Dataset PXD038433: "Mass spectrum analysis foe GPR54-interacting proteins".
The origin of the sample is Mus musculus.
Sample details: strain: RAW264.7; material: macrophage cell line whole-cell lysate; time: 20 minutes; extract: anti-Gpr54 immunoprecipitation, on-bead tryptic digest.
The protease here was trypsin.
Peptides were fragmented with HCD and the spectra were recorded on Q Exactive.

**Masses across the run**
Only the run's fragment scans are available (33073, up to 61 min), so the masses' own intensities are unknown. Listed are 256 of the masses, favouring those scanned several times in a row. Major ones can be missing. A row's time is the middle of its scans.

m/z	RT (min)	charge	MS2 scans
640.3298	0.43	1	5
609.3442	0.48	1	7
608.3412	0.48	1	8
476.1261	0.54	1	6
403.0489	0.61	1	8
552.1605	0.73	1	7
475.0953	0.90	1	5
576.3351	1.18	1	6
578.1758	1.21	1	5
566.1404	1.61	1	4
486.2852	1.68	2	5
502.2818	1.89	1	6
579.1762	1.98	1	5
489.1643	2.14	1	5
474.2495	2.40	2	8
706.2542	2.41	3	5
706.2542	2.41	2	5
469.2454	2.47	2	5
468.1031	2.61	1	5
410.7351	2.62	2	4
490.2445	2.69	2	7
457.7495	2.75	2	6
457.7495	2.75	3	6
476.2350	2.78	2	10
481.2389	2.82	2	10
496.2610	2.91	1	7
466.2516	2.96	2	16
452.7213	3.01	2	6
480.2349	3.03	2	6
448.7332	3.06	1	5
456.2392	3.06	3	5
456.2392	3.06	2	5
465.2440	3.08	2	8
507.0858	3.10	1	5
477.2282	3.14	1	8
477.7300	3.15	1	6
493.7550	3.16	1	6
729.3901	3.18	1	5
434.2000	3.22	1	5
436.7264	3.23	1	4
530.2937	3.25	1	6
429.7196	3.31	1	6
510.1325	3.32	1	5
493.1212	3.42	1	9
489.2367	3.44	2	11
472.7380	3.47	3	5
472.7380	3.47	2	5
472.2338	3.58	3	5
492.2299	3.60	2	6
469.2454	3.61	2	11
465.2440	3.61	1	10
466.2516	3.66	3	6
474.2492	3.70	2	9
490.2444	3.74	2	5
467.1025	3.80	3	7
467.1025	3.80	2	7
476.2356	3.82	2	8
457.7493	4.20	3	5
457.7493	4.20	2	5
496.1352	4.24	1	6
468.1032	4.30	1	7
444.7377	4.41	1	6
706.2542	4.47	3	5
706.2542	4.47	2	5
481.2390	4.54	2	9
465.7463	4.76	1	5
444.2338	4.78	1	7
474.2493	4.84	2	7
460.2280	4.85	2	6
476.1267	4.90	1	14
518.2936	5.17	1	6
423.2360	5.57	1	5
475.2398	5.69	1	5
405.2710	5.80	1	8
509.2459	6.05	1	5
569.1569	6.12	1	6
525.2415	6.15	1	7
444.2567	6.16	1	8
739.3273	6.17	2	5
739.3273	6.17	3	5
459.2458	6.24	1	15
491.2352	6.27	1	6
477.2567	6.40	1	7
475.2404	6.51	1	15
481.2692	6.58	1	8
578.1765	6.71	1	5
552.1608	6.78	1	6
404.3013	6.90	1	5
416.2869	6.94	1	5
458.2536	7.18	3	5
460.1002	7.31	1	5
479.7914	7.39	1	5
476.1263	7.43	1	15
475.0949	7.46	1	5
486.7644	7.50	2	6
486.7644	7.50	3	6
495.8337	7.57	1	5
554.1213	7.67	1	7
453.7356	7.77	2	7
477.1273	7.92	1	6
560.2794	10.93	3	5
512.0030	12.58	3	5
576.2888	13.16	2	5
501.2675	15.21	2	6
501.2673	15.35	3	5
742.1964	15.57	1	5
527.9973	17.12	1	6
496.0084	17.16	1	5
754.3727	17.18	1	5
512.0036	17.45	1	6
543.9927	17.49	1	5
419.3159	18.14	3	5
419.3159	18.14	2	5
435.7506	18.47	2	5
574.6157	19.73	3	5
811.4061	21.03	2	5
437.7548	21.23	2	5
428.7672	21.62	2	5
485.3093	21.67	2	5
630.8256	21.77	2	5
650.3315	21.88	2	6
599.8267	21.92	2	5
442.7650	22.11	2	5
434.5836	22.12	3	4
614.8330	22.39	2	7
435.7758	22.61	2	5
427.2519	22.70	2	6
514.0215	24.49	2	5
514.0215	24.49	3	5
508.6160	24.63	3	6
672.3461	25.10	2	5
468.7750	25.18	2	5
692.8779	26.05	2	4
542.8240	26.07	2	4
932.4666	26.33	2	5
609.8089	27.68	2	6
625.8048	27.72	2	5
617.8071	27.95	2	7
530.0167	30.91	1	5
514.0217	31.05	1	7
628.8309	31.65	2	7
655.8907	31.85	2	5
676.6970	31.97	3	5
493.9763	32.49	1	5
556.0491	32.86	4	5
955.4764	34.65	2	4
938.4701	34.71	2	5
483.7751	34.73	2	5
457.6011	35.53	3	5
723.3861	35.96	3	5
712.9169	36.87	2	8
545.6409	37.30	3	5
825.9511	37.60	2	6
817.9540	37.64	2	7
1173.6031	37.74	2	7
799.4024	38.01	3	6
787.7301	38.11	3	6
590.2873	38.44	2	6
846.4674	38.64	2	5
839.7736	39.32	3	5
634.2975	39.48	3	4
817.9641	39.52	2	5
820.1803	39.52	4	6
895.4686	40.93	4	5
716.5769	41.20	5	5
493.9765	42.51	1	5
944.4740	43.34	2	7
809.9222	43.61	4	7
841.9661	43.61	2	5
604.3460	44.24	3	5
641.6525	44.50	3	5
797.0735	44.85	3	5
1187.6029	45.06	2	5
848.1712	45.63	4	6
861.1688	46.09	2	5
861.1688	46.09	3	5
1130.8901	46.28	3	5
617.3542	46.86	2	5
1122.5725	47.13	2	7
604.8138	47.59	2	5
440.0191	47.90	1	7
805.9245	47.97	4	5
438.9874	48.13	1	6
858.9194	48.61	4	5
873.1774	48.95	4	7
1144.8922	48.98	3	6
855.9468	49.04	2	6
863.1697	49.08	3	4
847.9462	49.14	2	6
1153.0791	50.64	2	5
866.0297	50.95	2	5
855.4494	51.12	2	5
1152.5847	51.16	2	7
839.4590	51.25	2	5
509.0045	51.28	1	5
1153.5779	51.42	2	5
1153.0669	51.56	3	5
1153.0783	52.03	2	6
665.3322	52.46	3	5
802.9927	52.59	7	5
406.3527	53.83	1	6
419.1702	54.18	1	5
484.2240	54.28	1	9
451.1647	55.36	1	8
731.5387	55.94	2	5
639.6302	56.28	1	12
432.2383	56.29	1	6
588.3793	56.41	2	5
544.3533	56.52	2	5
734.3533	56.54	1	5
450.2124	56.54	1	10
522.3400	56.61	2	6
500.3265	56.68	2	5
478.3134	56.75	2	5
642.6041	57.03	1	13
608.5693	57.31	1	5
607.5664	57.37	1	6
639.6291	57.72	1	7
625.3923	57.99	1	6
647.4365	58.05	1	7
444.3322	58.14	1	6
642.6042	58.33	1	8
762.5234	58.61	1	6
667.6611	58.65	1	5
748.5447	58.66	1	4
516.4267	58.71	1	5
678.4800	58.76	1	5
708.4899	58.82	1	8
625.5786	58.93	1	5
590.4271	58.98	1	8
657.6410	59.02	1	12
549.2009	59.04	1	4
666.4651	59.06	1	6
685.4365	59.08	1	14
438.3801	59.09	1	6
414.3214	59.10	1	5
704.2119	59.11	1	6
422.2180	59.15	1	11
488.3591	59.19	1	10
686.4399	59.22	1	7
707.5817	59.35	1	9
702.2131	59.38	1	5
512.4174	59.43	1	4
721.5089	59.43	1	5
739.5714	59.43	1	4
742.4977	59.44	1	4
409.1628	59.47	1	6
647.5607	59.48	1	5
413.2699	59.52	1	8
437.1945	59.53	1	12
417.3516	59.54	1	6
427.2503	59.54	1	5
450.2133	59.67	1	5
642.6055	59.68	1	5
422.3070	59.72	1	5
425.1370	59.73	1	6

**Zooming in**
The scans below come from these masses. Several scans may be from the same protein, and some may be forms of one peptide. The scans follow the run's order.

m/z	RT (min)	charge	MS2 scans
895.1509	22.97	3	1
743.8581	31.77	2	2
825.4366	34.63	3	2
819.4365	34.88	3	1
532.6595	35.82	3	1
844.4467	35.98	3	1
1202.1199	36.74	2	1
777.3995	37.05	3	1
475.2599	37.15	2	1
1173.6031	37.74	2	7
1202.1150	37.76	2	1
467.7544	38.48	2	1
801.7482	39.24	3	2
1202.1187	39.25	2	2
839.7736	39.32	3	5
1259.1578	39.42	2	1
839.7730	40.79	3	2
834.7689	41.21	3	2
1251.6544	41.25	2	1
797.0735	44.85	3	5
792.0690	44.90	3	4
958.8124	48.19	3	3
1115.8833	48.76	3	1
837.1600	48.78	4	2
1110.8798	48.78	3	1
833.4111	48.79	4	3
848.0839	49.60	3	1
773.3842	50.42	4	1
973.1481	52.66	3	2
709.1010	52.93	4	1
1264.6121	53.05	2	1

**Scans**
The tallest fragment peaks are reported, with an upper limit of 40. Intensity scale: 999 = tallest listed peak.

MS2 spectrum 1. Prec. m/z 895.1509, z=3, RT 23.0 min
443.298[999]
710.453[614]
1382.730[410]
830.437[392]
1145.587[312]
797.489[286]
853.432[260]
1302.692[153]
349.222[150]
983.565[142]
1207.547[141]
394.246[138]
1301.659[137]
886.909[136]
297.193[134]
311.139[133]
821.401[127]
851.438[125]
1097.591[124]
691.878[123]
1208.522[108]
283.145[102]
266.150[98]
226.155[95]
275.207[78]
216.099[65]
Fragment annotation: 443.298 = y4, 710.453 = y7, 1382.730 = y13, 1145.587 = y22(2+), 797.489 = y8, 983.565 = y9, 394.246 = b4, 1301.659 = b13, 297.193 = int. PAK, 1097.591 = y10, 691.878 = y13(2+), 266.150 = int. PPA, 226.155 = b2, 275.207 = y2, 216.099 = int. QS
Leading candidate: KPPAPPSPVQSQSPSTNWSPAVPAKK
How sure: 0.90
Alternative assignments: nothing close
From: Serine/arginine repetitive matrix protein 1 (Srrm1, Q52KI8)

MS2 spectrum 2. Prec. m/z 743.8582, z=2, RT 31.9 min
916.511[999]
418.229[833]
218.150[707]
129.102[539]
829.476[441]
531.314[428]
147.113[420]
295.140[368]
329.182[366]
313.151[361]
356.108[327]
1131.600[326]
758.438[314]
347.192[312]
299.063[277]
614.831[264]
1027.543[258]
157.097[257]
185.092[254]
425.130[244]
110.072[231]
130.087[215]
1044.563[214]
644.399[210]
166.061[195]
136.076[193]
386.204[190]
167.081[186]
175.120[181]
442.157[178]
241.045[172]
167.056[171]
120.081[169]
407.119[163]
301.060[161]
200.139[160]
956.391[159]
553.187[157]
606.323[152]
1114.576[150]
Fragment annotation: 916.511 = y9, 418.229 = y4, 218.150 = y2, 129.102 = y1-H2O, 829.476 = y8, 531.314 = y5, 147.113 = y1, 295.140 = int. PSQ-H2O, 329.182 = y3-H2O, 313.151 = int. PSQ, 356.108 = b3, 1131.600 = y11, 758.438 = y7, 347.192 = y3, 614.831 = y12(2+), 1027.543 = y10-NH3, 157.097 = int. PS-CO, 185.092 = int. PS, 425.130 = b4-H2O, 130.087 = y1-NH3, 1044.563 = y10, 644.399 = y6, 386.204 = int. SANL, 167.081 = int. PS-H2O, 241.045 = b2-H2O, 200.139 = y2-H2O, 956.391 = b9, 553.187 = b5-H2O, 606.323 = y12-NH3(2+), 1114.576 = y11-NH3
Leading candidate: (fo)-DDPSQSANLLAEAK
How sure: 0.90
Alternative assignments: nothing close
From: Immunoglobulin G-binding protein A (spa, P38507, Staphylococcus aureus), a common contaminant

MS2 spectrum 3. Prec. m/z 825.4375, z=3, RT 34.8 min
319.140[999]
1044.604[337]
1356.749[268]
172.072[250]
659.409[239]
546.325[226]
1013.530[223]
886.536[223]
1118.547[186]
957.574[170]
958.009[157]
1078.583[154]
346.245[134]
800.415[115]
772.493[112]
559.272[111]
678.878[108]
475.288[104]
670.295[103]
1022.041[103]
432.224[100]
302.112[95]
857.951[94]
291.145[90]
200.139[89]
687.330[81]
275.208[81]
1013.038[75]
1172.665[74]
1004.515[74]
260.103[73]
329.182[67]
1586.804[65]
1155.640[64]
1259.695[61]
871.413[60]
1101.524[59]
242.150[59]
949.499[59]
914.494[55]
Fragment annotation: 319.140 = b3, 1044.604 = y10, 1356.749 = y13, 172.072 = b2, 659.409 = y6, 546.325 = y5, 1013.530 = y19-NH3(2+), 886.536 = y8, 1118.547 = b10, 957.574 = y9, 958.009 = y18(2+), 1078.583 = y20(2+), 346.245 = y3, 772.493 = y7, 678.878 = y13(2+), 475.288 = y4, 1022.041 = y19(2+), 432.224 = b4, 302.112 = b3-NH3, 857.951 = y16(2+), 291.145 = a3, 200.139 = int. AK, 275.208 = y2, 1013.038 = y19-H2O(2+), 1172.665 = y11, 329.182 = int. IQS, 1586.804 = y15, 1155.640 = y11-NH3, 1259.695 = y12, 1101.524 = b10-NH3, 242.150 = int. IQ, 949.499 = y18-NH3(2+), 914.494 = y17(2+)
Leading candidate: NGFIQSLKDDPSQSANLLAEAKK
How sure: 0.99
Alternative assignments: nothing close
From: Immunoglobulin G-binding protein A (spa, P38507, Staphylococcus aureus), a common contaminant

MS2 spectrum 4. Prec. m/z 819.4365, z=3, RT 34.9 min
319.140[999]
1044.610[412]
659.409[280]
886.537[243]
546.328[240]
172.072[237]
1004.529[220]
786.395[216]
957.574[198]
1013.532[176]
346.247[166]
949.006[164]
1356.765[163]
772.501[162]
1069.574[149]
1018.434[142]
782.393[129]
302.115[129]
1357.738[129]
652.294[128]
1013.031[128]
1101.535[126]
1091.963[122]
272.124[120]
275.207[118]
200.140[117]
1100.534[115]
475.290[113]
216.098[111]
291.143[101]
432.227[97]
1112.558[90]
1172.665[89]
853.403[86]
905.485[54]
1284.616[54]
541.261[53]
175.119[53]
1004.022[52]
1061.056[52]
Fragment annotation: 319.140 = b3, 1044.610 = y10, 659.409 = y6, 886.537 = y8, 546.328 = y5, 172.072 = b2, 1004.529 = y19-NH3(2+), 957.574 = y9, 1013.532 = y19(2+)+i, 346.247 = y3, 949.006 = y18(2+), 1356.765 = y13, 772.501 = y7, 1069.574 = y20(2+), 302.115 = b3-NH3, 1013.031 = y19(2+), 1101.535 = b10+i, 272.124 = int. AEA, 275.207 = y2, 200.140 = int. AK, 1100.534 = b10, 475.290 = y4, 216.098 = int. QS, 291.143 = a3, 432.227 = b4, 1172.665 = y11, 905.485 = y17(2+), 1284.616 = b12, 1004.022 = y19-H2O(2+), 1061.056 = y20-NH3(2+)
Leading candidate: NGFIQSLKD(-h2o)DPSQSANLLAEAKK
How sure: 0.40
Alternative assignments: NGFIQSLKDD(-h2o)PSQSANLLAEAKK (confidence 0.40)
Same sequence; the site is what is uncertain.
From: Immunoglobulin G-binding protein A (spa, P38507, Staphylococcus aureus), a common contaminant

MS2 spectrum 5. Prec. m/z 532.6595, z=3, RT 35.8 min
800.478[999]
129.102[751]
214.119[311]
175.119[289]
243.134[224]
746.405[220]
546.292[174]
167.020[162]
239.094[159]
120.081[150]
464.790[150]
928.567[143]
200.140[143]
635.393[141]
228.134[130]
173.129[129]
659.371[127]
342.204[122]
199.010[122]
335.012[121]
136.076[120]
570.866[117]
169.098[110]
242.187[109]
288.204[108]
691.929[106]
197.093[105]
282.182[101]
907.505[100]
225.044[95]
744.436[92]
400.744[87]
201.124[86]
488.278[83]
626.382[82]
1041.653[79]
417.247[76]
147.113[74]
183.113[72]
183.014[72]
Fragment annotation: 800.478 = y6, 214.119 = b2, 175.119 = y1, 464.790 = y7(2+), 928.567 = y7, 635.393 = y10(2+), 342.204 = int. LEV, 570.866 = y9(2+), 691.929 = y11(2+), 197.093 = b2-NH3, 400.744 = y6(2+), 626.382 = y10-H2O(2+), 1041.653 = y8
Leading candidate: VNLEVIKPWITKR
How sure: 0.99
Alternative assignments: nothing close
From: Serine/arginine repetitive matrix protein 1 (Srrm1, Q52KI8)

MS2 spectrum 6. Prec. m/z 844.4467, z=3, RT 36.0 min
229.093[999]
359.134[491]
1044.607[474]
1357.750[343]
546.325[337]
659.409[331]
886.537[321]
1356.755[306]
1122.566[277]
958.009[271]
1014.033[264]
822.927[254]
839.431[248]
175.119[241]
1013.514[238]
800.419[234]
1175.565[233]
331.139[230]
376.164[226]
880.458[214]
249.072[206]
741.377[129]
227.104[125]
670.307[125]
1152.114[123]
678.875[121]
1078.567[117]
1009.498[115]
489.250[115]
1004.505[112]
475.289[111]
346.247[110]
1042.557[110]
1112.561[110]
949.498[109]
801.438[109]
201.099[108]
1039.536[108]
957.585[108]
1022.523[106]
Relative to scan 3, the neutral mass is about 57.03 Da heavier. Recurring here: that scan's y6, y8, y9, y10, y13, y13(2+), y18(2+) and y20(2+). Moved by the same mass: scan 3's b2 to 229.093, b3 to 376.164, b4 to 489.250, b10 to 1175.565.
Fragment annotation: 229.093 = b2, 359.134 = b3-NH3, 1044.607 = y10, 1357.750 = y13+i, 546.325 = y5, 659.409 = y6, 886.537 = y8, 1356.755 = y13, 958.009 = y18(2+), 1013.514 = y19-NH3(2+), 1175.565 = b10, 376.164 = b3, 1152.114 = y21(2+), 678.875 = y13(2+), 1078.567 = y20(2+), 489.250 = b4, 475.289 = y4, 346.247 = y3, 949.498 = y18-NH3(2+), 201.099 = a2, 957.585 = y9
Leading candidate: (cam)-NGFIQSLKDDPSQSANLLAEAKK
How sure: 0.70
Alternative assignments: nothing close
From: Immunoglobulin G-binding protein A (spa, P38507, Staphylococcus aureus), a common contaminant, if the peptide is right

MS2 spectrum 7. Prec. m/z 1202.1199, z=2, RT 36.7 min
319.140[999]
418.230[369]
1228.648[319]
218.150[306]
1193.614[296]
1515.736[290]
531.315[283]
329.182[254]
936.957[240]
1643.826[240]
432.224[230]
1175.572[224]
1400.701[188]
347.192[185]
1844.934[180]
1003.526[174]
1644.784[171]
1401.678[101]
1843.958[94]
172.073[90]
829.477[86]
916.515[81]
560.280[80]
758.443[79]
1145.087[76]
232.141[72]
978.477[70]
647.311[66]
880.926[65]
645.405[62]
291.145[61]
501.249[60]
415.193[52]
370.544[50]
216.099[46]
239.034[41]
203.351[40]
Compared with scan 3, this peptide measures about 71.07 Da lighter. Shared peaks include scan 3's b2, b3 and b4. Shifted by that mass: that scan's y15 to 1515.736 (y14 here).
Fragment annotation: 319.140 = b3, 418.230 = y4, 1228.648 = y12, 218.150 = y2, 1193.614 = precursor-NH3(2+), 1515.736 = y14, 531.315 = y5, 329.182 = y3-H2O, 936.957 = b17(2+), 1643.826 = y15, 432.224 = b4, 1175.572 = b10, 1400.701 = y13, 347.192 = y3, 1003.526 = b9, 1843.958 = y17, 172.073 = b2, 829.477 = y8, 916.515 = y9, 560.280 = b5, 758.443 = y7, 1145.087 = y21(2+), 647.311 = b6, 291.145 = a3, 415.193 = b4-NH3, 216.099 = int. QS
Leading candidate: NGFIQSLKDD(cam)PSQSANLLAEAK
How sure: 0.90
Alternative assignments: nothing close
From: Immunoglobulin G-binding protein A (spa, P38507, Staphylococcus aureus), a common contaminant

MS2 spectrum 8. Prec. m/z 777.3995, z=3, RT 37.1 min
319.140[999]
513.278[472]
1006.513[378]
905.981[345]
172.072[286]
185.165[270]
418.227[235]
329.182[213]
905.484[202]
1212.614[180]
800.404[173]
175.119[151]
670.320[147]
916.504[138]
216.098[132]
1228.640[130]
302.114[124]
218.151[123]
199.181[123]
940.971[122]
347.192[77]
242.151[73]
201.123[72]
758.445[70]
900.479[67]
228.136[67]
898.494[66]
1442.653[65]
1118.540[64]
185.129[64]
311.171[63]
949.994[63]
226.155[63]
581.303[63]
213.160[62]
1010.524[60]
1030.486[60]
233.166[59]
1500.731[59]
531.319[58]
Fragment annotation: 319.140 = b3, 1006.513 = y19(2+), 172.072 = b2, 185.165 = int. VL-CO, 329.182 = y3-H2O, 1212.614 = y12, 216.098 = int. QS, 302.114 = b3-NH3, 218.151 = y2, 940.971 = y18-H2O(2+), 347.192 = y3, 242.151 = int. IQ, 201.123 = y2-NH3, 900.479 = y9, 1442.653 = y14, 1118.540 = b10, 949.994 = y18(2+), 213.160 = int. VL, 1010.524 = y10-H2O
Leading candidate: NGFIQSLKDDPSQST(-h2o)NVLGEAK
How sure: 0.20
Alternative assignments: NGFIQSLKDDPSQS(-h2o)TNVLGEAK (confidence 0.10)
Same sequence; the site is what is uncertain.
From: Immunoglobulin G-binding protein A (spa, P38507, Staphylococcus aureus), a common contaminant, if the peptide is right

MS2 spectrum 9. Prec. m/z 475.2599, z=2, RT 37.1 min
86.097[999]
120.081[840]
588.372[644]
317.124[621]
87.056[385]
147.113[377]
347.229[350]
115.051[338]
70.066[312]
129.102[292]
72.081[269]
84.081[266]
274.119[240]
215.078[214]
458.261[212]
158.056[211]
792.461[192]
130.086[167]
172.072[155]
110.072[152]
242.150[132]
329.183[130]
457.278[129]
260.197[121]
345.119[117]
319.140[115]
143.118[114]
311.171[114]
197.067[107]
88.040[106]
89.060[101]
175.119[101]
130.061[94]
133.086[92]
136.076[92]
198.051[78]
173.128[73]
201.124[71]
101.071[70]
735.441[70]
Fragment annotation: 86.097 = immonium L/I, 120.081 = immonium F, 588.372 = y5, 87.056 = immonium N, 147.113 = y1, 347.229 = y3, 129.102 = y1-H2O, 84.081 = immonium K-NH3, 215.078 = b2, 458.261 = y4-NH3, 158.056 = b1, 792.461 = y7, 130.086 = y1-NH3, 242.150 = int. IQ, 329.183 = int. IQS, 457.278 = y4-H2O, 260.197 = y2, 345.119 = b3-NH3, 311.171 = int. IQS-H2O, 197.067 = b2-H2O, 130.061 = a1, 198.051 = b2-NH3, 173.128 = int. SL-CO, 201.124 = int. SL, 101.071 = immonium Q, 735.441 = y6
Leading candidate: (carb)-NGFIQSLK
How sure: 0.80
Alternative assignments: nothing close
From: Immunoglobulin G-binding protein A (spa, P38507, Staphylococcus aureus), a common contaminant, if the peptide is right

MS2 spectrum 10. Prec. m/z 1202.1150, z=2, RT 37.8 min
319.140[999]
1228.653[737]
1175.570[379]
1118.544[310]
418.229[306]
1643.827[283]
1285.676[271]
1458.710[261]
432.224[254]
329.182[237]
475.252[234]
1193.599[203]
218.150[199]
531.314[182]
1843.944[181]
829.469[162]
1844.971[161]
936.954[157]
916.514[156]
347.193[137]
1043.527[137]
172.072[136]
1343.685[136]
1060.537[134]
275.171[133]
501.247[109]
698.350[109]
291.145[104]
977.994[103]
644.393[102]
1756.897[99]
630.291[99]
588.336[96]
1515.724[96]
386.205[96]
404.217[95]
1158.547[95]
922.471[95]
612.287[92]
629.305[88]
The same precursor as scan 7. A modification may sit on another residue here, which would move the fragments between the two sites. The peaks in common include scan 7's y4, y5, y8, y9, y12, y14, y15 and y17.
Fragment annotation: 319.140 = b3, 1228.653 = y12, 1175.570 = b10, 418.229 = y4, 1643.827 = y15, 432.224 = b4, 329.182 = y3-H2O, 1193.599 = precursor-NH3(2+), 218.150 = y2, 531.314 = y5, 1843.944 = y17, 829.469 = y8, 936.954 = b17(2+), 916.514 = y9, 347.193 = y3, 1043.527 = b9-NH3, 172.072 = b2, 1343.685 = y13, 1060.537 = b9, 291.145 = a3, 977.994 = y18-NH3(2+), 644.393 = y6, 1756.897 = y16, 630.291 = b6-NH3, 1515.724 = y14, 386.205 = int. SANL, 1158.547 = b10-NH3, 922.471 = y17(2+), 629.305 = b6-H2O
Leading candidate: NGFIQSLKD(cam)DPSQSANLLAEAK
How sure: 0.55
Alternative assignments: NGFIQSLK(cam)DDPSQSANLLAEAK (confidence 0.20)
Same sequence; the site is what is uncertain.
From: Immunoglobulin G-binding protein A (spa, P38507, Staphylococcus aureus), a common contaminant, if the peptide is right

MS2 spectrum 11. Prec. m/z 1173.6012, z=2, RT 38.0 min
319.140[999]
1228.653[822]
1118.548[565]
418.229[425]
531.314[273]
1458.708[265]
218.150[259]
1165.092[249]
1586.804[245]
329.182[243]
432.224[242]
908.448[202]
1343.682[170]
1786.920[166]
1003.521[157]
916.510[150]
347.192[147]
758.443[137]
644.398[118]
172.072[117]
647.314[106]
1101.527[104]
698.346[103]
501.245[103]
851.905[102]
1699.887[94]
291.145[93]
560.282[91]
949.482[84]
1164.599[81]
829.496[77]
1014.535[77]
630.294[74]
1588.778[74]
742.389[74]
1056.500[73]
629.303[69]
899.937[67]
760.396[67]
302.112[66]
Compared with scan 7, this peptide measures about 57.04 Da lighter. Recurring here: that scan's b9, y2, y3, y4, y5, y7, y9 and y12. Shifted by that mass, divided by the ion's charge: that scan's b10 to 1118.548, b17(2+) to 908.448, y13 to 1343.682, y14 to 1458.708, y15 to 1586.804.
Fragment annotation: 319.140 = b3, 1228.653 = y12, 1118.548 = b10, 418.229 = y4, 531.314 = y5, 1458.708 = y14, 218.150 = y2, 1165.092 = precursor-NH3(2+), 1586.804 = y15, 329.182 = y3-H2O, 432.224 = b4, 908.448 = b17(2+), 1343.682 = y13, 1786.920 = y17, 1003.521 = b9, 916.510 = y9, 347.192 = y3, 758.443 = y7, 644.398 = y6, 172.072 = b2, 647.314 = b6, 1101.527 = b10-NH3, 851.905 = b16(2+), 1699.887 = y16, 291.145 = a3, 560.282 = b5, 949.482 = y18-NH3(2+), 1164.599 = precursor-H2O(2+), 1014.535 = y19(2+), 630.294 = b6-NH3, 742.389 = b7-H2O, 629.303 = b6-H2O, 899.937 = b17-NH3(2+), 760.396 = b7, 302.112 = b3-NH3
Leading candidate: NGFIQSLKDDPSQSANLLAEAK
How sure: 0.99
Alternative assignments: nothing close
From: Immunoglobulin G-binding protein A (spa, P38507, Staphylococcus aureus), a common contaminant

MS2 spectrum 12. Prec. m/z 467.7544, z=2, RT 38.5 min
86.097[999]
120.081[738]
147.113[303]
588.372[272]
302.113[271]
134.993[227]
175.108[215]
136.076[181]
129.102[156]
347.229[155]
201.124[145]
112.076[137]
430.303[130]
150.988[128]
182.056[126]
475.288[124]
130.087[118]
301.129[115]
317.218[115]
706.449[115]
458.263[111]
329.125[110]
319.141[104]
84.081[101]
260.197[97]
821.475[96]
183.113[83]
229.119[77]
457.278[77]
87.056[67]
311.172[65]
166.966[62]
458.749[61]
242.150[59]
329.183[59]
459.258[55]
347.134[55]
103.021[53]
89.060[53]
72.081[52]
Fragment annotation: 86.097 = immonium L/I, 120.081 = immonium F, 147.113 = y1, 588.372 = y5, 129.102 = y1-H2O, 347.229 = y3, 201.124 = int. SL, 182.056 = b2-H2O, 475.288 = y4, 130.087 = y1-NH3, 458.263 = y4-NH3, 329.125 = b3-H2O, 319.141 = a3, 84.081 = immonium K-NH3, 260.197 = y2, 183.113 = int. SL-H2O, 457.278 = y4-H2O, 87.056 = immonium N, 311.172 = int. IQS-H2O, 458.749 = precursor-H2O(2+), 242.150 = int. IQ, 329.183 = int. IQS, 347.134 = b3
Leading candidate: (fo)-NGFIQSLK
How sure: 0.85
Alternative assignments: nothing close
From: Immunoglobulin G-binding protein A (spa, P38507, Staphylococcus aureus), a common contaminant

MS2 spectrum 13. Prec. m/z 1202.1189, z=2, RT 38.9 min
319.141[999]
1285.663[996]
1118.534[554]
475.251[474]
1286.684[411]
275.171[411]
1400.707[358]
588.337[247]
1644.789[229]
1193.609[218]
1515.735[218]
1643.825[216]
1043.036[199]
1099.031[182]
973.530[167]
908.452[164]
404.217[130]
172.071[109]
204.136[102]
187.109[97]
Fragment annotation: nothing assigned
Leading candidate: unknown

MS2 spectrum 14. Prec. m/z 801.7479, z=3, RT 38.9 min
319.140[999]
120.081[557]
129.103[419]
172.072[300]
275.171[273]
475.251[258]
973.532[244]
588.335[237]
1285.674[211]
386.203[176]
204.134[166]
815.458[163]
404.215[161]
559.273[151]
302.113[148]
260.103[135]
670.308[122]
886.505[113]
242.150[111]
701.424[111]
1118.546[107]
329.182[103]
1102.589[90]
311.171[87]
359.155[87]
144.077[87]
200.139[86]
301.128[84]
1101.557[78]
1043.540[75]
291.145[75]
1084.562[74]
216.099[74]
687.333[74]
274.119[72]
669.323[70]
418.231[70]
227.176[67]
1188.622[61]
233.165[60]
Fragment annotation: nothing assigned
Leading candidate: unassigned

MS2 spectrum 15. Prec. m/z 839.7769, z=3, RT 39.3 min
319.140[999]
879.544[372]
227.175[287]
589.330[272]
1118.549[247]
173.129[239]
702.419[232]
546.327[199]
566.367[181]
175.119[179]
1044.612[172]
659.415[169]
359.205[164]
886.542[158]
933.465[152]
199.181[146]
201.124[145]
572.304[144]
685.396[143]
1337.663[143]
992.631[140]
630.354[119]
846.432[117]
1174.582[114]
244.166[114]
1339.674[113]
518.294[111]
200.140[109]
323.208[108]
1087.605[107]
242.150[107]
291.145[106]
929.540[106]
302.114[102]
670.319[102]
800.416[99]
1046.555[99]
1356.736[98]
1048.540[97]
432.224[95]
Fragment annotation: 319.140 = b3, 589.330 = y5, 1118.549 = b10, 702.419 = y6, 572.304 = y5-NH3, 518.294 = y4, 1087.605 = y10, 291.145 = a3, 929.540 = y8, 302.114 = b3-NH3, 432.224 = b4
Leading candidate: NGFIQSLKDDPSQSANLLAEAK(carb)K
How sure: 0.35
Alternative assignments: nothing close
From: Immunoglobulin G-binding protein A (spa, P38507, Staphylococcus aureus), a common contaminant, if the peptide is right

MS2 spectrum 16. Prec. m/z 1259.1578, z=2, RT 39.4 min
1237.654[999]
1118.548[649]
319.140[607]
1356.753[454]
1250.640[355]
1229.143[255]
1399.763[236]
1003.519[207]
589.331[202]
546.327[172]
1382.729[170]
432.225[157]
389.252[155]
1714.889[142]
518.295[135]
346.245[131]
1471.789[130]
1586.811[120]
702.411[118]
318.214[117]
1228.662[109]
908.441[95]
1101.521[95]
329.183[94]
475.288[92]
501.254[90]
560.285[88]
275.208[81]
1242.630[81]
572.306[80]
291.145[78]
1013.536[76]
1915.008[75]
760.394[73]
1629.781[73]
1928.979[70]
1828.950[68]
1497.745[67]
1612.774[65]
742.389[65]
Compared with scan 3, this peptide measures about 43.01 Da heavier. Shared peaks include scan 3's b3, b4 and b10. Moved by the same mass: scan 3's y2 to 318.214, y3 to 389.252, y4 to 518.295, y5 to 589.331, y6 to 702.411.
Fragment annotation: 1118.548 = b10, 319.140 = b3, 1250.640 = precursor-NH3(2+), 1399.763 = y13, 1003.519 = b9, 589.331 = y5, 1382.729 = y13-NH3, 432.225 = b4, 389.252 = y3, 518.295 = y4, 702.411 = y6, 318.214 = y2, 908.441 = b17(2+), 1101.521 = b10-NH3, 329.183 = int. IQS, 560.285 = b5, 572.306 = y5-NH3, 291.145 = a3, 760.394 = b7, 1629.781 = y15, 1928.979 = b18, 1497.745 = y14-NH3, 1612.774 = y15-NH3, 742.389 = b7-H2O
Leading candidate: NGFIQSLKDDPSQSANLLAEAK(carb)K
How sure: 0.90
Alternative assignments: nothing close
From: Immunoglobulin G-binding protein A (spa, P38507, Staphylococcus aureus), a common contaminant

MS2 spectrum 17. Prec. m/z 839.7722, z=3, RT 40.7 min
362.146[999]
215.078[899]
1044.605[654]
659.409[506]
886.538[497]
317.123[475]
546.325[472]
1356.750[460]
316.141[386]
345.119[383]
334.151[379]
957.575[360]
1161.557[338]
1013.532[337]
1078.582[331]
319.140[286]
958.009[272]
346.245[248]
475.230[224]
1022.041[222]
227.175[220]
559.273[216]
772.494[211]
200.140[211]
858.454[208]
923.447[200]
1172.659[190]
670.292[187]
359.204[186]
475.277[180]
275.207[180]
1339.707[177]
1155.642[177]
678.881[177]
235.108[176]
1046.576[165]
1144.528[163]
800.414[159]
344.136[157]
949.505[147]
Compared with scan 3, the neutral mass is about 43.00 Da heavier. Shared peaks include that scan's y9, y10, y11, y13, y13(2+), y18(2+), y19(2+) and y20(2+). Moved by the same mass: scan 3's b2 to 215.078, b3 to 362.146, b4 to 475.230, b10 to 1161.557.
Fragment annotation: 362.146 = b3, 215.078 = b2, 1044.605 = y10, 659.409 = y6, 886.538 = y8, 546.325 = y5, 1356.750 = y13, 345.119 = b3-NH3, 334.151 = a3, 957.575 = y9, 1161.557 = b10, 1013.532 = y19-NH3(2+), 1078.582 = y20(2+), 958.009 = y18(2+), 346.245 = y3, 475.230 = b4, 1022.041 = y19(2+), 227.175 = int. LL, 772.494 = y7, 200.140 = int. AK, 1172.659 = y11, 275.207 = y2, 1155.642 = y11-NH3, 678.881 = y13(2+), 1144.528 = b10-NH3, 344.136 = b3-H2O, 949.505 = y18-NH3(2+)
Leading candidate: (carb)-NGFIQSLKDDPSQSANLLAEAKK
How sure: 0.85
Alternative assignments: nothing close
From: Immunoglobulin G-binding protein A (spa, P38507, Staphylococcus aureus), a common contaminant

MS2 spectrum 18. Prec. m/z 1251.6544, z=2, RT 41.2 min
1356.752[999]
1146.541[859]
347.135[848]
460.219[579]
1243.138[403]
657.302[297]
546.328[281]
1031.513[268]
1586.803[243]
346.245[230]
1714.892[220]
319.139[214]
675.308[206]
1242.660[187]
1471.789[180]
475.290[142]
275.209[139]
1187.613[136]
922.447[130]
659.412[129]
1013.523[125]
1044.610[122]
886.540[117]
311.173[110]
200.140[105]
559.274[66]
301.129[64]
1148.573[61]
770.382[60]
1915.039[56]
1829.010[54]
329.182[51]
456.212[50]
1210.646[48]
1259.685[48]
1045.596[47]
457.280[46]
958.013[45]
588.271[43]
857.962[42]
Compared with scan 3, this peptide measures about 28.00 Da heavier. Shared peaks include scan 3's y6, y8, y10, y12, y13, y15, y16(2+) and y18(2+). Moved by the same mass: that scan's b3 to 347.135, b4 to 460.219, b10 to 1146.541.
Fragment annotation: 1356.752 = y13, 1146.541 = b10, 347.135 = b3, 460.219 = b4, 1243.138 = precursor-NH3(2+), 657.302 = b6-H2O, 546.328 = y5, 1031.513 = b9, 1586.803 = y15, 346.245 = y3, 1714.892 = y16, 319.139 = a3, 675.308 = b6, 1242.660 = precursor-H2O(2+), 1471.789 = y14, 475.290 = y4, 275.209 = y2, 922.447 = b17(2+), 659.412 = y6, 1013.523 = b9-H2O, 1044.610 = y10, 886.540 = y8, 311.173 = int. IQS-H2O, 200.140 = int. AK, 770.382 = b7-H2O, 1915.039 = y18, 329.182 = int. IQS, 456.212 = int. KDDP, 1259.685 = y12, 457.280 = y4-H2O, 958.013 = y18(2+), 588.271 = b5, 857.962 = y16(2+)
Leading candidate: (fo)-NGFIQSLKDDPSQSANLLAEAKK
How sure: 0.90
Alternative assignments: nothing close
From: Immunoglobulin G-binding protein A (spa, P38507, Staphylococcus aureus), a common contaminant

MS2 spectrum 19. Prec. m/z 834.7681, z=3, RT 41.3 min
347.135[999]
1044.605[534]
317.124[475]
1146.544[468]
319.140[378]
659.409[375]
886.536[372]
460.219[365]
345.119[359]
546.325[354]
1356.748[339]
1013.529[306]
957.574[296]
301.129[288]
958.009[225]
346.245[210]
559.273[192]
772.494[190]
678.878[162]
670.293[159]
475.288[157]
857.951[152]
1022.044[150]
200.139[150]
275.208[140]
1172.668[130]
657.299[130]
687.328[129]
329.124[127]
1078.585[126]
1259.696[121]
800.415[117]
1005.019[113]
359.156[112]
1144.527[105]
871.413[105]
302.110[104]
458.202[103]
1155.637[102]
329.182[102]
The same neutral mass as scan 18, in a different charge state and at about the same time. The peaks in common include scan 18's y5, y6, y8, y10, y12, y13, y16(2+) and y18(2+).
Fragment annotation: 347.135 = b3, 1044.605 = y10, 1146.544 = b10, 319.140 = a3, 659.409 = y6, 886.536 = y8, 460.219 = b4, 546.325 = y5, 1356.748 = y13, 1013.529 = y19-NH3(2+), 957.574 = y9, 958.009 = y18(2+), 346.245 = y3, 772.494 = y7, 678.878 = y13(2+), 475.288 = y4, 857.951 = y16(2+), 1022.044 = y19(2+), 200.139 = int. AK, 275.208 = y2, 1172.668 = y11, 657.299 = b6-H2O, 329.124 = b3-H2O, 1078.585 = y20(2+), 1259.696 = y12, 359.156 = int. KDD, 1155.637 = y11-NH3, 329.182 = int. IQS
Leading candidate: (fo)-NGFIQSLKDDPSQSANLLAEAKK
How sure: 0.90
Alternative assignments: nothing close
From: Immunoglobulin G-binding protein A (spa, P38507, Staphylococcus aureus), a common contaminant

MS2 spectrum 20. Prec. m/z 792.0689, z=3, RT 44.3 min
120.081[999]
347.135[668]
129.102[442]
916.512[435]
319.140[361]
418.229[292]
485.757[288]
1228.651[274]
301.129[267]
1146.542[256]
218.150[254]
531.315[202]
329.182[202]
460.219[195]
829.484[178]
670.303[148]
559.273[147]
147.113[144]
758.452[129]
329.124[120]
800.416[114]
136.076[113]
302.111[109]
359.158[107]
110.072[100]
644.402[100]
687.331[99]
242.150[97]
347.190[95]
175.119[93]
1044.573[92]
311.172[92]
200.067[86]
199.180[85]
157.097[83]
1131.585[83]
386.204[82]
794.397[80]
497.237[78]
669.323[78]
Against scan 11, this peptide measures about 28.00 Da heavier. The peaks in common include scan 11's y2, y3, y4, y5, y6, y9 and y12. Shifted by that mass: scan 11's b2 to 200.067, b3 to 347.135, b4 to 460.219, b10 to 1146.542.
Fragment annotation: 120.081 = immonium F, 347.135 = b3, 129.102 = y1-H2O, 916.512 = y9, 319.140 = a3, 418.229 = y4, 1228.651 = y12, 1146.542 = b10, 218.150 = y2, 531.315 = y5, 329.182 = y3-H2O, 460.219 = b4, 829.484 = y8, 147.113 = y1, 329.124 = b3-H2O, 359.158 = int. KDD, 644.402 = y6, 242.150 = int. IQ, 347.190 = y3, 1044.573 = y10, 200.067 = b2, 386.204 = int. SANL
Leading candidate: (fo)-NGFIQSLKDDPSQSANLLAEAK
How sure: 0.90
Alternative assignments: nothing close
From: Immunoglobulin G-binding protein A (spa, P38507, Staphylococcus aureus), a common contaminant

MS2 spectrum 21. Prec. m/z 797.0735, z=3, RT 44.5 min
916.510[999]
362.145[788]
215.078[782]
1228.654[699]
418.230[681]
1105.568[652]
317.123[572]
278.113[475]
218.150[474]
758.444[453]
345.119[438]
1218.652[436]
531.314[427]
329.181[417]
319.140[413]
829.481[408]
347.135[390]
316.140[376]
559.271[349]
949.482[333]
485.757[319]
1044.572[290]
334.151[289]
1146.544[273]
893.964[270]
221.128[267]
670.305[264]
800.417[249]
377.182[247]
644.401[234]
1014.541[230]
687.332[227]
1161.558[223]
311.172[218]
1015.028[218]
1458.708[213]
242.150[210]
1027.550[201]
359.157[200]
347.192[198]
Compared with scan 7, this peptide measures about 14.03 Da lighter. Shared peaks include scan 7's y2, y3, y4, y5, y7, y8, y9 and y12. Shifted by that mass: that scan's b10 to 1161.558.
Fragment annotation: 916.510 = y9, 362.145 = b3, 215.078 = b2, 1228.654 = y12, 418.230 = y4, 218.150 = y2, 758.444 = y7, 345.119 = b3-NH3, 531.314 = y5, 329.181 = y3-H2O, 829.481 = y8, 949.482 = y18-NH3(2+), 1044.572 = y10, 334.151 = a3, 893.964 = y17(2+), 644.401 = y6, 1014.541 = y19(2+), 1161.558 = b10, 1458.708 = y14, 242.150 = int. IQ, 1027.550 = y10-NH3, 359.157 = int. KDD, 347.192 = y3
Leading candidate: (carb)-NGFIQSLKDDPSQSANLLAEAK
How sure: 0.85
Alternative assignments: nothing close
From: Immunoglobulin G-binding protein A (spa, P38507, Staphylococcus aureus), a common contaminant

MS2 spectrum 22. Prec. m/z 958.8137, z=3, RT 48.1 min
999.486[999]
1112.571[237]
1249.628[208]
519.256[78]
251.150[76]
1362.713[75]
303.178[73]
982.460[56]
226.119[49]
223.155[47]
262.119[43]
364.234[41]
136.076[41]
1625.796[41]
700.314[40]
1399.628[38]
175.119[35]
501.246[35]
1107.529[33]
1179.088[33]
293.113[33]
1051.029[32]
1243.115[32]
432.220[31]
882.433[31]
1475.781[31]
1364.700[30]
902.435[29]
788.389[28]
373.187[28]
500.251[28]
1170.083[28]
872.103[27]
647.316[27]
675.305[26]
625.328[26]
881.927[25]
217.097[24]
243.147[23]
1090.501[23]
Fragment annotation: 999.486 = y8, 1112.571 = y9, 1249.628 = y10, 519.256 = b4, 251.150 = int. LH, 1362.713 = y11, 303.178 = y2, 982.460 = y8-NH3, 223.155 = int. LH-CO, 262.119 = b2, 364.234 = int. ILH, 136.076 = immonium Y, 1625.796 = b13, 700.314 = b11(2+), 1399.628 = b11, 175.119 = y1, 501.246 = b4-H2O, 1107.529 = b9, 293.113 = int. YE, 1243.115 = y20(2+), 432.220 = y3, 882.433 = b14(2+)+i, 902.435 = y7, 788.389 = y6, 373.187 = b3-NH3, 500.251 = y8(2+), 1170.083 = y19-NH3(2+), 647.316 = b5, 675.305 = y5, 881.927 = b14(2+), 243.147 = int. NK, 1090.501 = b9-NH3
Leading candidate: FNKEQQNAFYEILHLPNLNEEQR
How sure: 0.99
Alternative assignments: nothing close
From: Immunoglobulin G-binding protein A (spa, P38507, Staphylococcus aureus), a common contaminant

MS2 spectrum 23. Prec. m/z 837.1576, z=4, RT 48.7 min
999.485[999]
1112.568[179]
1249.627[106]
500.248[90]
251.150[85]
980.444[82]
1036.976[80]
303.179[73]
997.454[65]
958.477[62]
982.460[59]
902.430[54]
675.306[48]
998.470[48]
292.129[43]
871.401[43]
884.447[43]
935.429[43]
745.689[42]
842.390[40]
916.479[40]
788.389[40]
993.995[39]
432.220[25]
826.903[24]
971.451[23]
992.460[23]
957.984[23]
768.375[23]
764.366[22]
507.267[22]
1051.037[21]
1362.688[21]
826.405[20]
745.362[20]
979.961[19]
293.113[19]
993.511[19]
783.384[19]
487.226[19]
Against scan 22, this peptide measures about 471.18 Da heavier. Recurring here: scan 22's y3, y5, y6, y7, y8, y8(2+), y9 and y10.
Fragment annotation: 999.485 = y8, 1112.568 = y9, 1249.627 = y10, 500.248 = y8(2+), 251.150 = int. LH, 303.179 = y2, 982.460 = y8-NH3, 902.430 = y7, 675.306 = y5, 871.401 = b14(2+), 884.447 = y14(2+), 745.689 = b18(3+)+i, 788.389 = y6, 432.220 = y3, 992.460 = b16(2+), 957.984 = y15(2+), 745.362 = b18(3+), 293.113 = int. YE, 993.511 = y16(2+), 487.226 = b8-NH3(2+)
Leading candidate: (carb)-ADNKFNKEQQNAFYEILHLPNLNEEQR
How sure: 0.65
Alternative assignments: nothing close
From: Immunoglobulin G-binding protein A (spa, P38507, Staphylococcus aureus), a common contaminant, if the peptide is right

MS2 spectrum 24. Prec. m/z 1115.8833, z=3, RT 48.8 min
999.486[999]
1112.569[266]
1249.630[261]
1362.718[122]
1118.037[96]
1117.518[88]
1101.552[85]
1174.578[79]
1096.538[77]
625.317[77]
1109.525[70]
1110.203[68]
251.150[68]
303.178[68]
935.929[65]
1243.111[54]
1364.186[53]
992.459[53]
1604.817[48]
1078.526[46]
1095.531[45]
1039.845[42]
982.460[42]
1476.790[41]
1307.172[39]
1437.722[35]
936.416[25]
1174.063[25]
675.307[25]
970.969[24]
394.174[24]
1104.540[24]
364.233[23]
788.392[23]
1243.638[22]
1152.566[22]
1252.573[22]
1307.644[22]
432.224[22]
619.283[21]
Against scan 22, this peptide measures about 471.21 Da heavier. Recurring here: scan 22's y3, y5, y6, y8, y9, y10, y11 and y20(2+). Shifted by that mass, divided by the ion's charge: scan 22's b11(2+) to 935.929 (b15(2+) here), b14(2+) to 1117.518 (b18(2+) here).
Fragment annotation: 999.486 = y8, 1112.569 = y9, 1249.630 = y10, 1362.718 = y11, 1117.518 = b18(2+), 625.317 = y10(2+), 1110.203 = precursor-NH3(3+), 251.150 = int. LH, 303.178 = y2, 935.929 = b15(2+), 1243.111 = y20(2+), 1364.186 = y22(2+), 992.459 = b16(2+), 1604.817 = y13, 1095.531 = y9-NH3, 982.460 = y8-NH3, 1307.172 = y21(2+), 1437.722 = y23(2+), 1174.063 = b19(2+), 675.307 = y5, 364.233 = int. ILH, 788.392 = y6, 432.224 = y3, 619.283 = b5
Leading candidate: (carb)-ADNKFNKEQQNAFYEILHLPNLNEEQR
How sure: 0.70
Alternative assignments: nothing close
From: Immunoglobulin G-binding protein A (spa, P38507, Staphylococcus aureus), a common contaminant, if the peptide is right

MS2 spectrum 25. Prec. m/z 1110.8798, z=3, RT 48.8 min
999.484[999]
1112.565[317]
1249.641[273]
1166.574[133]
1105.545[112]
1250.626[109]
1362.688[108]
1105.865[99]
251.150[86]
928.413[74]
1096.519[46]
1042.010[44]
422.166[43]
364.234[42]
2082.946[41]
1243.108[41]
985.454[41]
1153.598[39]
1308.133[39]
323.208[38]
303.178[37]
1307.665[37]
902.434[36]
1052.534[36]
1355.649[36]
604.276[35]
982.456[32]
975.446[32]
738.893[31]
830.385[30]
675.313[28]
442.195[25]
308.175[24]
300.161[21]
Fragment annotation: 999.484 = y8, 1112.565 = y9, 1249.641 = y10, 1166.574 = b19(2+), 1105.545 = y18-H2O(2+), 1362.688 = y11, 251.150 = int. LH, 928.413 = b15(2+), 1042.010 = y17-NH3(2+), 364.234 = int. ILH, 1243.108 = y20(2+), 303.178 = y2, 902.434 = y7, 1355.649 = y22-NH3(2+), 604.276 = b5, 982.456 = y8-NH3, 975.446 = b8, 675.313 = y5
Leading candidate: (fo)-ADNKFNKEQQNAFYEILHLPNLNEEQR
How sure: 0.30
Alternative assignments: nothing close
From: Immunoglobulin G-binding protein A (spa, P38507, Staphylococcus aureus), a common contaminant, if the peptide is right

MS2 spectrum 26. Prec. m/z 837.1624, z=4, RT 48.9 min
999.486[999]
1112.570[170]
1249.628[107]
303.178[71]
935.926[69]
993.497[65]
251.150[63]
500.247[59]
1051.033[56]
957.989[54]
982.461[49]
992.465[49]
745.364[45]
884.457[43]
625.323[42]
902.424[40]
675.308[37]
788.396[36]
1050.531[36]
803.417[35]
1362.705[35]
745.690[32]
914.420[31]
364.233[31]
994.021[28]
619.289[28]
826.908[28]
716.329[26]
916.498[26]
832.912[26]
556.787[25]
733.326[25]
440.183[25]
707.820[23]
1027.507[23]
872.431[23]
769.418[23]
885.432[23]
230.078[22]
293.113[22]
Against scan 22, this peptide measures about 471.20 Da heavier. Recurring here: scan 22's y5, y6, y7, y8, y8(2+), y9, y10 and y11. Shifted by that mass, divided by the ion's charge: that scan's b2 to 733.326 (b6 here), b11(2+) to 935.926 (b15(2+) here).
Fragment annotation: 999.486 = y8, 1112.570 = y9, 1249.628 = y10, 303.178 = y2, 935.926 = b15(2+), 993.497 = y16(2+), 251.150 = int. LH, 500.247 = y8(2+), 1051.033 = y17(2+)+i, 957.989 = y15(2+), 982.461 = y8-NH3, 992.465 = b16(2+), 745.364 = b18(3+), 884.457 = y14(2+), 625.323 = y10(2+), 902.424 = y7, 675.308 = y5, 788.396 = y6, 1050.531 = y17(2+), 1362.705 = y11, 364.233 = int. ILH, 619.289 = b5, 716.329 = b12(2+), 832.912 = precursor-NH3(4+), 556.787 = y9(2+), 733.326 = b6, 440.183 = int. FYE, 707.820 = b12-NH3(2+), 230.078 = b2, 293.113 = int. YE
Leading candidate: (carb)-ADNKFNKEQQNAFYEILHLPNLNEEQR
How sure: 0.85
Alternative assignments: nothing close
From: Immunoglobulin G-binding protein A (spa, P38507, Staphylococcus aureus), a common contaminant

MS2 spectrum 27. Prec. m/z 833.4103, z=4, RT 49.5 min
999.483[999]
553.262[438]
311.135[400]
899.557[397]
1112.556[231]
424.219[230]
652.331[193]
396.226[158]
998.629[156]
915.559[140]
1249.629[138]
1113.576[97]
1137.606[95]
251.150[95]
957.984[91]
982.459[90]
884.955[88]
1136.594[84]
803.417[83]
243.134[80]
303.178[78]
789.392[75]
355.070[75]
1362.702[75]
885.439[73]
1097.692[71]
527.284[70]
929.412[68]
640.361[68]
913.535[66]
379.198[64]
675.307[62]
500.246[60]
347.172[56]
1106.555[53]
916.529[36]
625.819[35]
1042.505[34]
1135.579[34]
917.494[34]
Fragment annotation: 999.483 = y8, 553.262 = int. FYEI, 1112.556 = y9, 1249.629 = y10, 957.984 = y15(2+), 982.459 = y8-NH3, 303.178 = y2, 1362.702 = y11, 675.307 = y5, 500.246 = y8(2+)
Leading candidate: (fo)-ADNKFNKEQQNAFYEILHLPNLNEEQR
How sure: 0.30
Alternative assignments: nothing close
From: Immunoglobulin G-binding protein A (spa, P38507, Staphylococcus aureus), a common contaminant, if the peptide is right

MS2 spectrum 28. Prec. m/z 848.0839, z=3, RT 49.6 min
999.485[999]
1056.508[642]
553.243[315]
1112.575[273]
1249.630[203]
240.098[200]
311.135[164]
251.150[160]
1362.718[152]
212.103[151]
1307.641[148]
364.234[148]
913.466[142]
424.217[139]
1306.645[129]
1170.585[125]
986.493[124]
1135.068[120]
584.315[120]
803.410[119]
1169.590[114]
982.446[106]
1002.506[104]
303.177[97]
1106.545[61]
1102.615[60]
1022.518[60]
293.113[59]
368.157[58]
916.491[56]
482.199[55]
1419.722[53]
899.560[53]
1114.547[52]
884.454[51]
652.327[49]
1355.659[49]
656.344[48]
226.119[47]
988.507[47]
Fragment annotation: nothing assigned
Leading candidate: not identified

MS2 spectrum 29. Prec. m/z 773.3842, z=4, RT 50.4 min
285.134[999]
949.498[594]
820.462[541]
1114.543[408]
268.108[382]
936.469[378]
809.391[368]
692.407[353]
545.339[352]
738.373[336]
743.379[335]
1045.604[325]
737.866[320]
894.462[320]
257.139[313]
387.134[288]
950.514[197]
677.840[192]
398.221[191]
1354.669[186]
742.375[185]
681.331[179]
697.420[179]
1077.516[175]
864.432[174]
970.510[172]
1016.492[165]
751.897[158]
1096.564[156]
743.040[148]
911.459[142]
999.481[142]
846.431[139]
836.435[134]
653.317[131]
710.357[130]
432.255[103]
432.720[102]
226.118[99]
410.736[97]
Fragment annotation: 285.134 = b2, 949.498 = y7, 820.462 = y6, 692.407 = y5, 545.339 = y4, 738.373 = b13(2+)+i, 737.866 = b13(2+), 257.139 = a2, 677.840 = y11(2+), 398.221 = b3, 1354.669 = y11, 681.331 = b12(2+), 864.432 = b7, 1096.564 = y8, 846.431 = b7-H2O, 836.435 = a7, 432.255 = y3, 432.720 = b7(2+), 410.736 = y6(2+)
Leading candidate: FHLDLTHPVEDGIFDSGNFEQFLREK
How sure: 0.90
Alternative assignments: nothing close
From: Ribosomal protein eL22-like 1 (Rpl22l1, Q9D7S7)

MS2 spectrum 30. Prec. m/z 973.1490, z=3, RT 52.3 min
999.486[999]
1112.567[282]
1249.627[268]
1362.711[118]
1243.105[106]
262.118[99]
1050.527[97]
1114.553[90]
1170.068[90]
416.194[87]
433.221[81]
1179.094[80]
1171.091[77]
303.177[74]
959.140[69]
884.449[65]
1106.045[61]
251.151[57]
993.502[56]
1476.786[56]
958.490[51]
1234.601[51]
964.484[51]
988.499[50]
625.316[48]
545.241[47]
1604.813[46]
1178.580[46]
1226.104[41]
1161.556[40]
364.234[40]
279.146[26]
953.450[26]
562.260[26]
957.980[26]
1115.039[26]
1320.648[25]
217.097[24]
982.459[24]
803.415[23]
Against scan 22, the neutral mass is about 43.01 Da heavier. Recurring here: that scan's b2, y2, y8, y9, y10, y11 and y20(2+). Moved by the same mass: scan 22's b4 to 562.260.
Fragment annotation: 999.486 = y8, 1112.567 = y9, 1249.627 = y10, 1362.711 = y11, 1243.105 = y20(2+), 262.118 = b2, 1050.527 = y17(2+), 1114.553 = y18(2+), 1170.068 = b19-H2O(2+), 416.194 = b3-NH3, 433.221 = b3, 1179.094 = b19(2+), 303.177 = y2, 884.449 = y14(2+), 1106.045 = y18-NH3(2+), 251.151 = int. LH, 993.502 = y16(2+), 958.490 = y15(2+)+i, 1234.601 = b20-H2O(2+), 625.316 = y10(2+), 545.241 = b4-NH3, 1604.813 = y13, 1178.580 = y19(2+), 364.234 = int. ILH, 562.260 = b4, 957.980 = y15(2+), 982.459 = y8-NH3
Leading candidate: FNK(carb)EQQNAFYEILHLPNLNEEQR
How sure: 0.85
Alternative assignments: (carb)-FNKEQQNAFYEILHLPNLNEEQR (confidence 0.05)
Same sequence; the site is what is uncertain.
From: Immunoglobulin G-binding protein A (spa, P38507, Staphylococcus aureus), a common contaminant

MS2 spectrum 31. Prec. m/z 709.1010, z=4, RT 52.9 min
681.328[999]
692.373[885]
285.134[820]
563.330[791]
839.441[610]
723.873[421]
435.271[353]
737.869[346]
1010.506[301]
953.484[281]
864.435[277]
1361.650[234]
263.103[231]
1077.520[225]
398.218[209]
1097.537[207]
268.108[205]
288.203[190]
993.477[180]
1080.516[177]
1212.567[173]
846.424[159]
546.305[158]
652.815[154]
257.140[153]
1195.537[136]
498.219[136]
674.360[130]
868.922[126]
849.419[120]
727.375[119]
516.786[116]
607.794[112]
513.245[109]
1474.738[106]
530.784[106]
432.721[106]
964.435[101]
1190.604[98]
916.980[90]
Compared with scan 29, this peptide measures about 257.13 Da lighter. Recurring here: scan 29's b2, b3, b7, b7(2+), b12(2+) and b13(2+). Shifted by that mass: scan 29's y4 to 288.203 (y2 here), y5 to 435.271 (y3 here), y6 to 563.330 (y4 here), y7 to 692.373 (y5 here), y8 to 839.441 (y6 here).
Fragment annotation: 681.328 = b12(2+), 692.373 = y5, 285.134 = b2, 563.330 = y4, 839.441 = y6, 435.271 = y3, 737.869 = b13(2+), 1010.506 = y8, 953.484 = y7, 864.435 = b7, 1361.650 = b12, 263.103 = int. FD, 398.218 = b3, 1097.537 = y9, 288.203 = y2, 993.477 = y8-NH3, 1080.516 = y9-NH3, 1212.567 = y10, 846.424 = b7-H2O, 546.305 = y4-NH3, 652.815 = b11(2+), 257.140 = a2, 1195.537 = y10-NH3, 498.219 = int. PVEDG, 674.360 = y5-H2O, 868.922 = b15(2+), 727.375 = b6, 513.245 = b4, 1474.738 = b13, 530.784 = b9(2+), 432.721 = b7(2+)
Leading candidate: FHLDLTHPVEDGIFDSGNFEQFLR
How sure: 0.99
Alternative assignments: nothing close
From: Ribosomal protein eL22-like 1 (Rpl22l1, Q9D7S7)

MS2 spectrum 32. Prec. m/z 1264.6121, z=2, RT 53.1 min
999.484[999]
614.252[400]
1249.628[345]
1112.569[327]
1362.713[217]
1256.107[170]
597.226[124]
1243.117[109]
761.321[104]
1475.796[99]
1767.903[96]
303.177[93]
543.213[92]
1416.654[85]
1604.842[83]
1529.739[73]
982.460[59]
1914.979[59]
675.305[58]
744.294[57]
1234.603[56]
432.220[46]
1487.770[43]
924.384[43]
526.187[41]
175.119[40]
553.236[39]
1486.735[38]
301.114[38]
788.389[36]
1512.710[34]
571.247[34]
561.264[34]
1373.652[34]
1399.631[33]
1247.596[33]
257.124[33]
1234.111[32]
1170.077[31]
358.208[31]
Against scan 30, the neutral mass is about 389.22 Da lighter. Recurring here: scan 30's y2, y8, y9, y10, y11 and y13.
Fragment annotation: 999.484 = y8, 614.252 = b5, 1249.628 = y10, 1112.569 = y9, 1362.713 = y11, 1256.107 = precursor-NH3(2+), 597.226 = b5-NH3, 761.321 = b6, 1475.796 = y12, 1767.903 = y14, 303.177 = y2, 543.213 = b4, 1416.654 = b11, 1604.842 = y13, 1529.739 = b12, 982.460 = y8-NH3, 1914.979 = y15, 675.305 = y5, 744.294 = b6-NH3, 432.220 = y3, 924.384 = b7, 526.187 = b4-NH3, 175.119 = y1, 301.114 = b2, 788.389 = y6, 1512.710 = b12-NH3, 561.264 = y4, 1399.631 = b11-NH3, 257.124 = int. QQ, 1170.077 = y19-NH3(2+)
Leading candidate: (carb)-EQQNAFYEILHLPNLNEEQR
How sure: 0.90
Alternative assignments: nothing close
From: Immunoglobulin G-binding protein A (spa, P38507, Staphylococcus aureus), a common contaminant

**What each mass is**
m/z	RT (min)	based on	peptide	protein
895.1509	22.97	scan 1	KPPAPPSPVQSQSPSTNWSPAVPAKK	Srrm1
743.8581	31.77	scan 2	(fo)-DDPSQSANLLAEAK	spa of Staphylococcus aureus, a contaminant
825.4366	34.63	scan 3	NGFIQSLKDDPSQSANLLAEAKK	spa of Staphylococcus aureus, a contaminant
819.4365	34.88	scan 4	NGFIQSLKD(-h2o)DPSQSANLLAEAKK (site uncertain)	spa of Staphylococcus aureus, a contaminant
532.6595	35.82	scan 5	VNLEVIKPWITKR	Srrm1
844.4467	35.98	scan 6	(cam)-NGFIQSLKDDPSQSANLLAEAKK (uncertain)	spa of Staphylococcus aureus, a contaminant, if the peptide is right
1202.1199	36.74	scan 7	NGFIQSLKDD(cam)PSQSANLLAEAK	spa of Staphylococcus aureus, a contaminant
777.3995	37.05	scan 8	NGFIQSLKDDPSQST(-h2o)NVLGEAK (only a guess)	spa of Staphylococcus aureus, a contaminant, if the peptide is right
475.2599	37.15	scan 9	(carb)-NGFIQSLK (uncertain)	spa of Staphylococcus aureus, a contaminant, if the peptide is right
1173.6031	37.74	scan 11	NGFIQSLKDDPSQSANLLAEAK	spa of Staphylococcus aureus, a contaminant
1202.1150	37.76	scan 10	NGFIQSLKD(cam)DPSQSANLLAEAK (uncertain)	spa of Staphylococcus aureus, a contaminant, if the peptide is right
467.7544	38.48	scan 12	(fo)-NGFIQSLK	spa of Staphylococcus aureus, a contaminant
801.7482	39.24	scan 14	no label	-
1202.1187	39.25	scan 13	no label	-
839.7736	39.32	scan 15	NGFIQSLKDDPSQSANLLAEAK(carb)K (only a guess)	spa of Staphylococcus aureus, a contaminant, if the peptide is right
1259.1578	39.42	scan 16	NGFIQSLKDDPSQSANLLAEAK(carb)K	spa of Staphylococcus aureus, a contaminant
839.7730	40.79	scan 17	(carb)-NGFIQSLKDDPSQSANLLAEAKK	spa of Staphylococcus aureus, a contaminant
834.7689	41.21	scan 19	(fo)-NGFIQSLKDDPSQSANLLAEAKK	spa of Staphylococcus aureus, a contaminant
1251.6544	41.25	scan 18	(fo)-NGFIQSLKDDPSQSANLLAEAKK	spa of Staphylococcus aureus, a contaminant
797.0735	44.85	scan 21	(carb)-NGFIQSLKDDPSQSANLLAEAK	spa of Staphylococcus aureus, a contaminant
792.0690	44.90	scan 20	(fo)-NGFIQSLKDDPSQSANLLAEAK	spa of Staphylococcus aureus, a contaminant
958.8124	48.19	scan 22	FNKEQQNAFYEILHLPNLNEEQR	spa of Staphylococcus aureus, a contaminant
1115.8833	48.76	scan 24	(carb)-ADNKFNKEQQNAFYEILHLPNLNEEQR (uncertain)	spa of Staphylococcus aureus, a contaminant, if the peptide is right
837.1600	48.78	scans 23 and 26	(carb)-ADNKFNKEQQNAFYEILHLPNLNEEQR	spa of Staphylococcus aureus, a contaminant
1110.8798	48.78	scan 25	(fo)-ADNKFNKEQQNAFYEILHLPNLNEEQR (only a guess)	spa of Staphylococcus aureus, a contaminant, if the peptide is right
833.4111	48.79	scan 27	(fo)-ADNKFNKEQQNAFYEILHLPNLNEEQR (only a guess)	spa of Staphylococcus aureus, a contaminant, if the peptide is right
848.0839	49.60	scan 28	no label	-
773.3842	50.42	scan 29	FHLDLTHPVEDGIFDSGNFEQFLREK	Rpl22l1
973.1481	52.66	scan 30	FNK(carb)EQQNAFYEILHLPNLNEEQR (site uncertain)	spa of Staphylococcus aureus, a contaminant
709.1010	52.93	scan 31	FHLDLTHPVEDGIFDSGNFEQFLR	Rpl22l1
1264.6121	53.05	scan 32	(carb)-EQQNAFYEILHLPNLNEEQR	spa of Staphylococcus aureus, a contaminant

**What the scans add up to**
- Scans 1 and 5: 2 peptides of Serine/arginine repetitive matrix protein 1 (Srrm1, Q52KI8). These scans cover residues 43-55 and 804-829 of its 946 residues.
- Scans 2, 3, 4, 7, 11, 12, 16, 17, 18, 19, 20, 21, 22, 26, 30 and 32: 7 peptides of Immunoglobulin G-binding protein A (spa, P38507, Staphylococcus aureus), a common contaminant. These scans cover residues 62-69, 181-203 and 212-238 of its 508 residues. Scans 6, 8, 9, 10, 15, 23, 24, 25 and 27 may belong here too.
- Scans 29 and 31: 2 peptides of Ribosomal protein eL22-like 1 (Rpl22l1, Q9D7S7). These scans cover residues 16-41 of its 122 residues.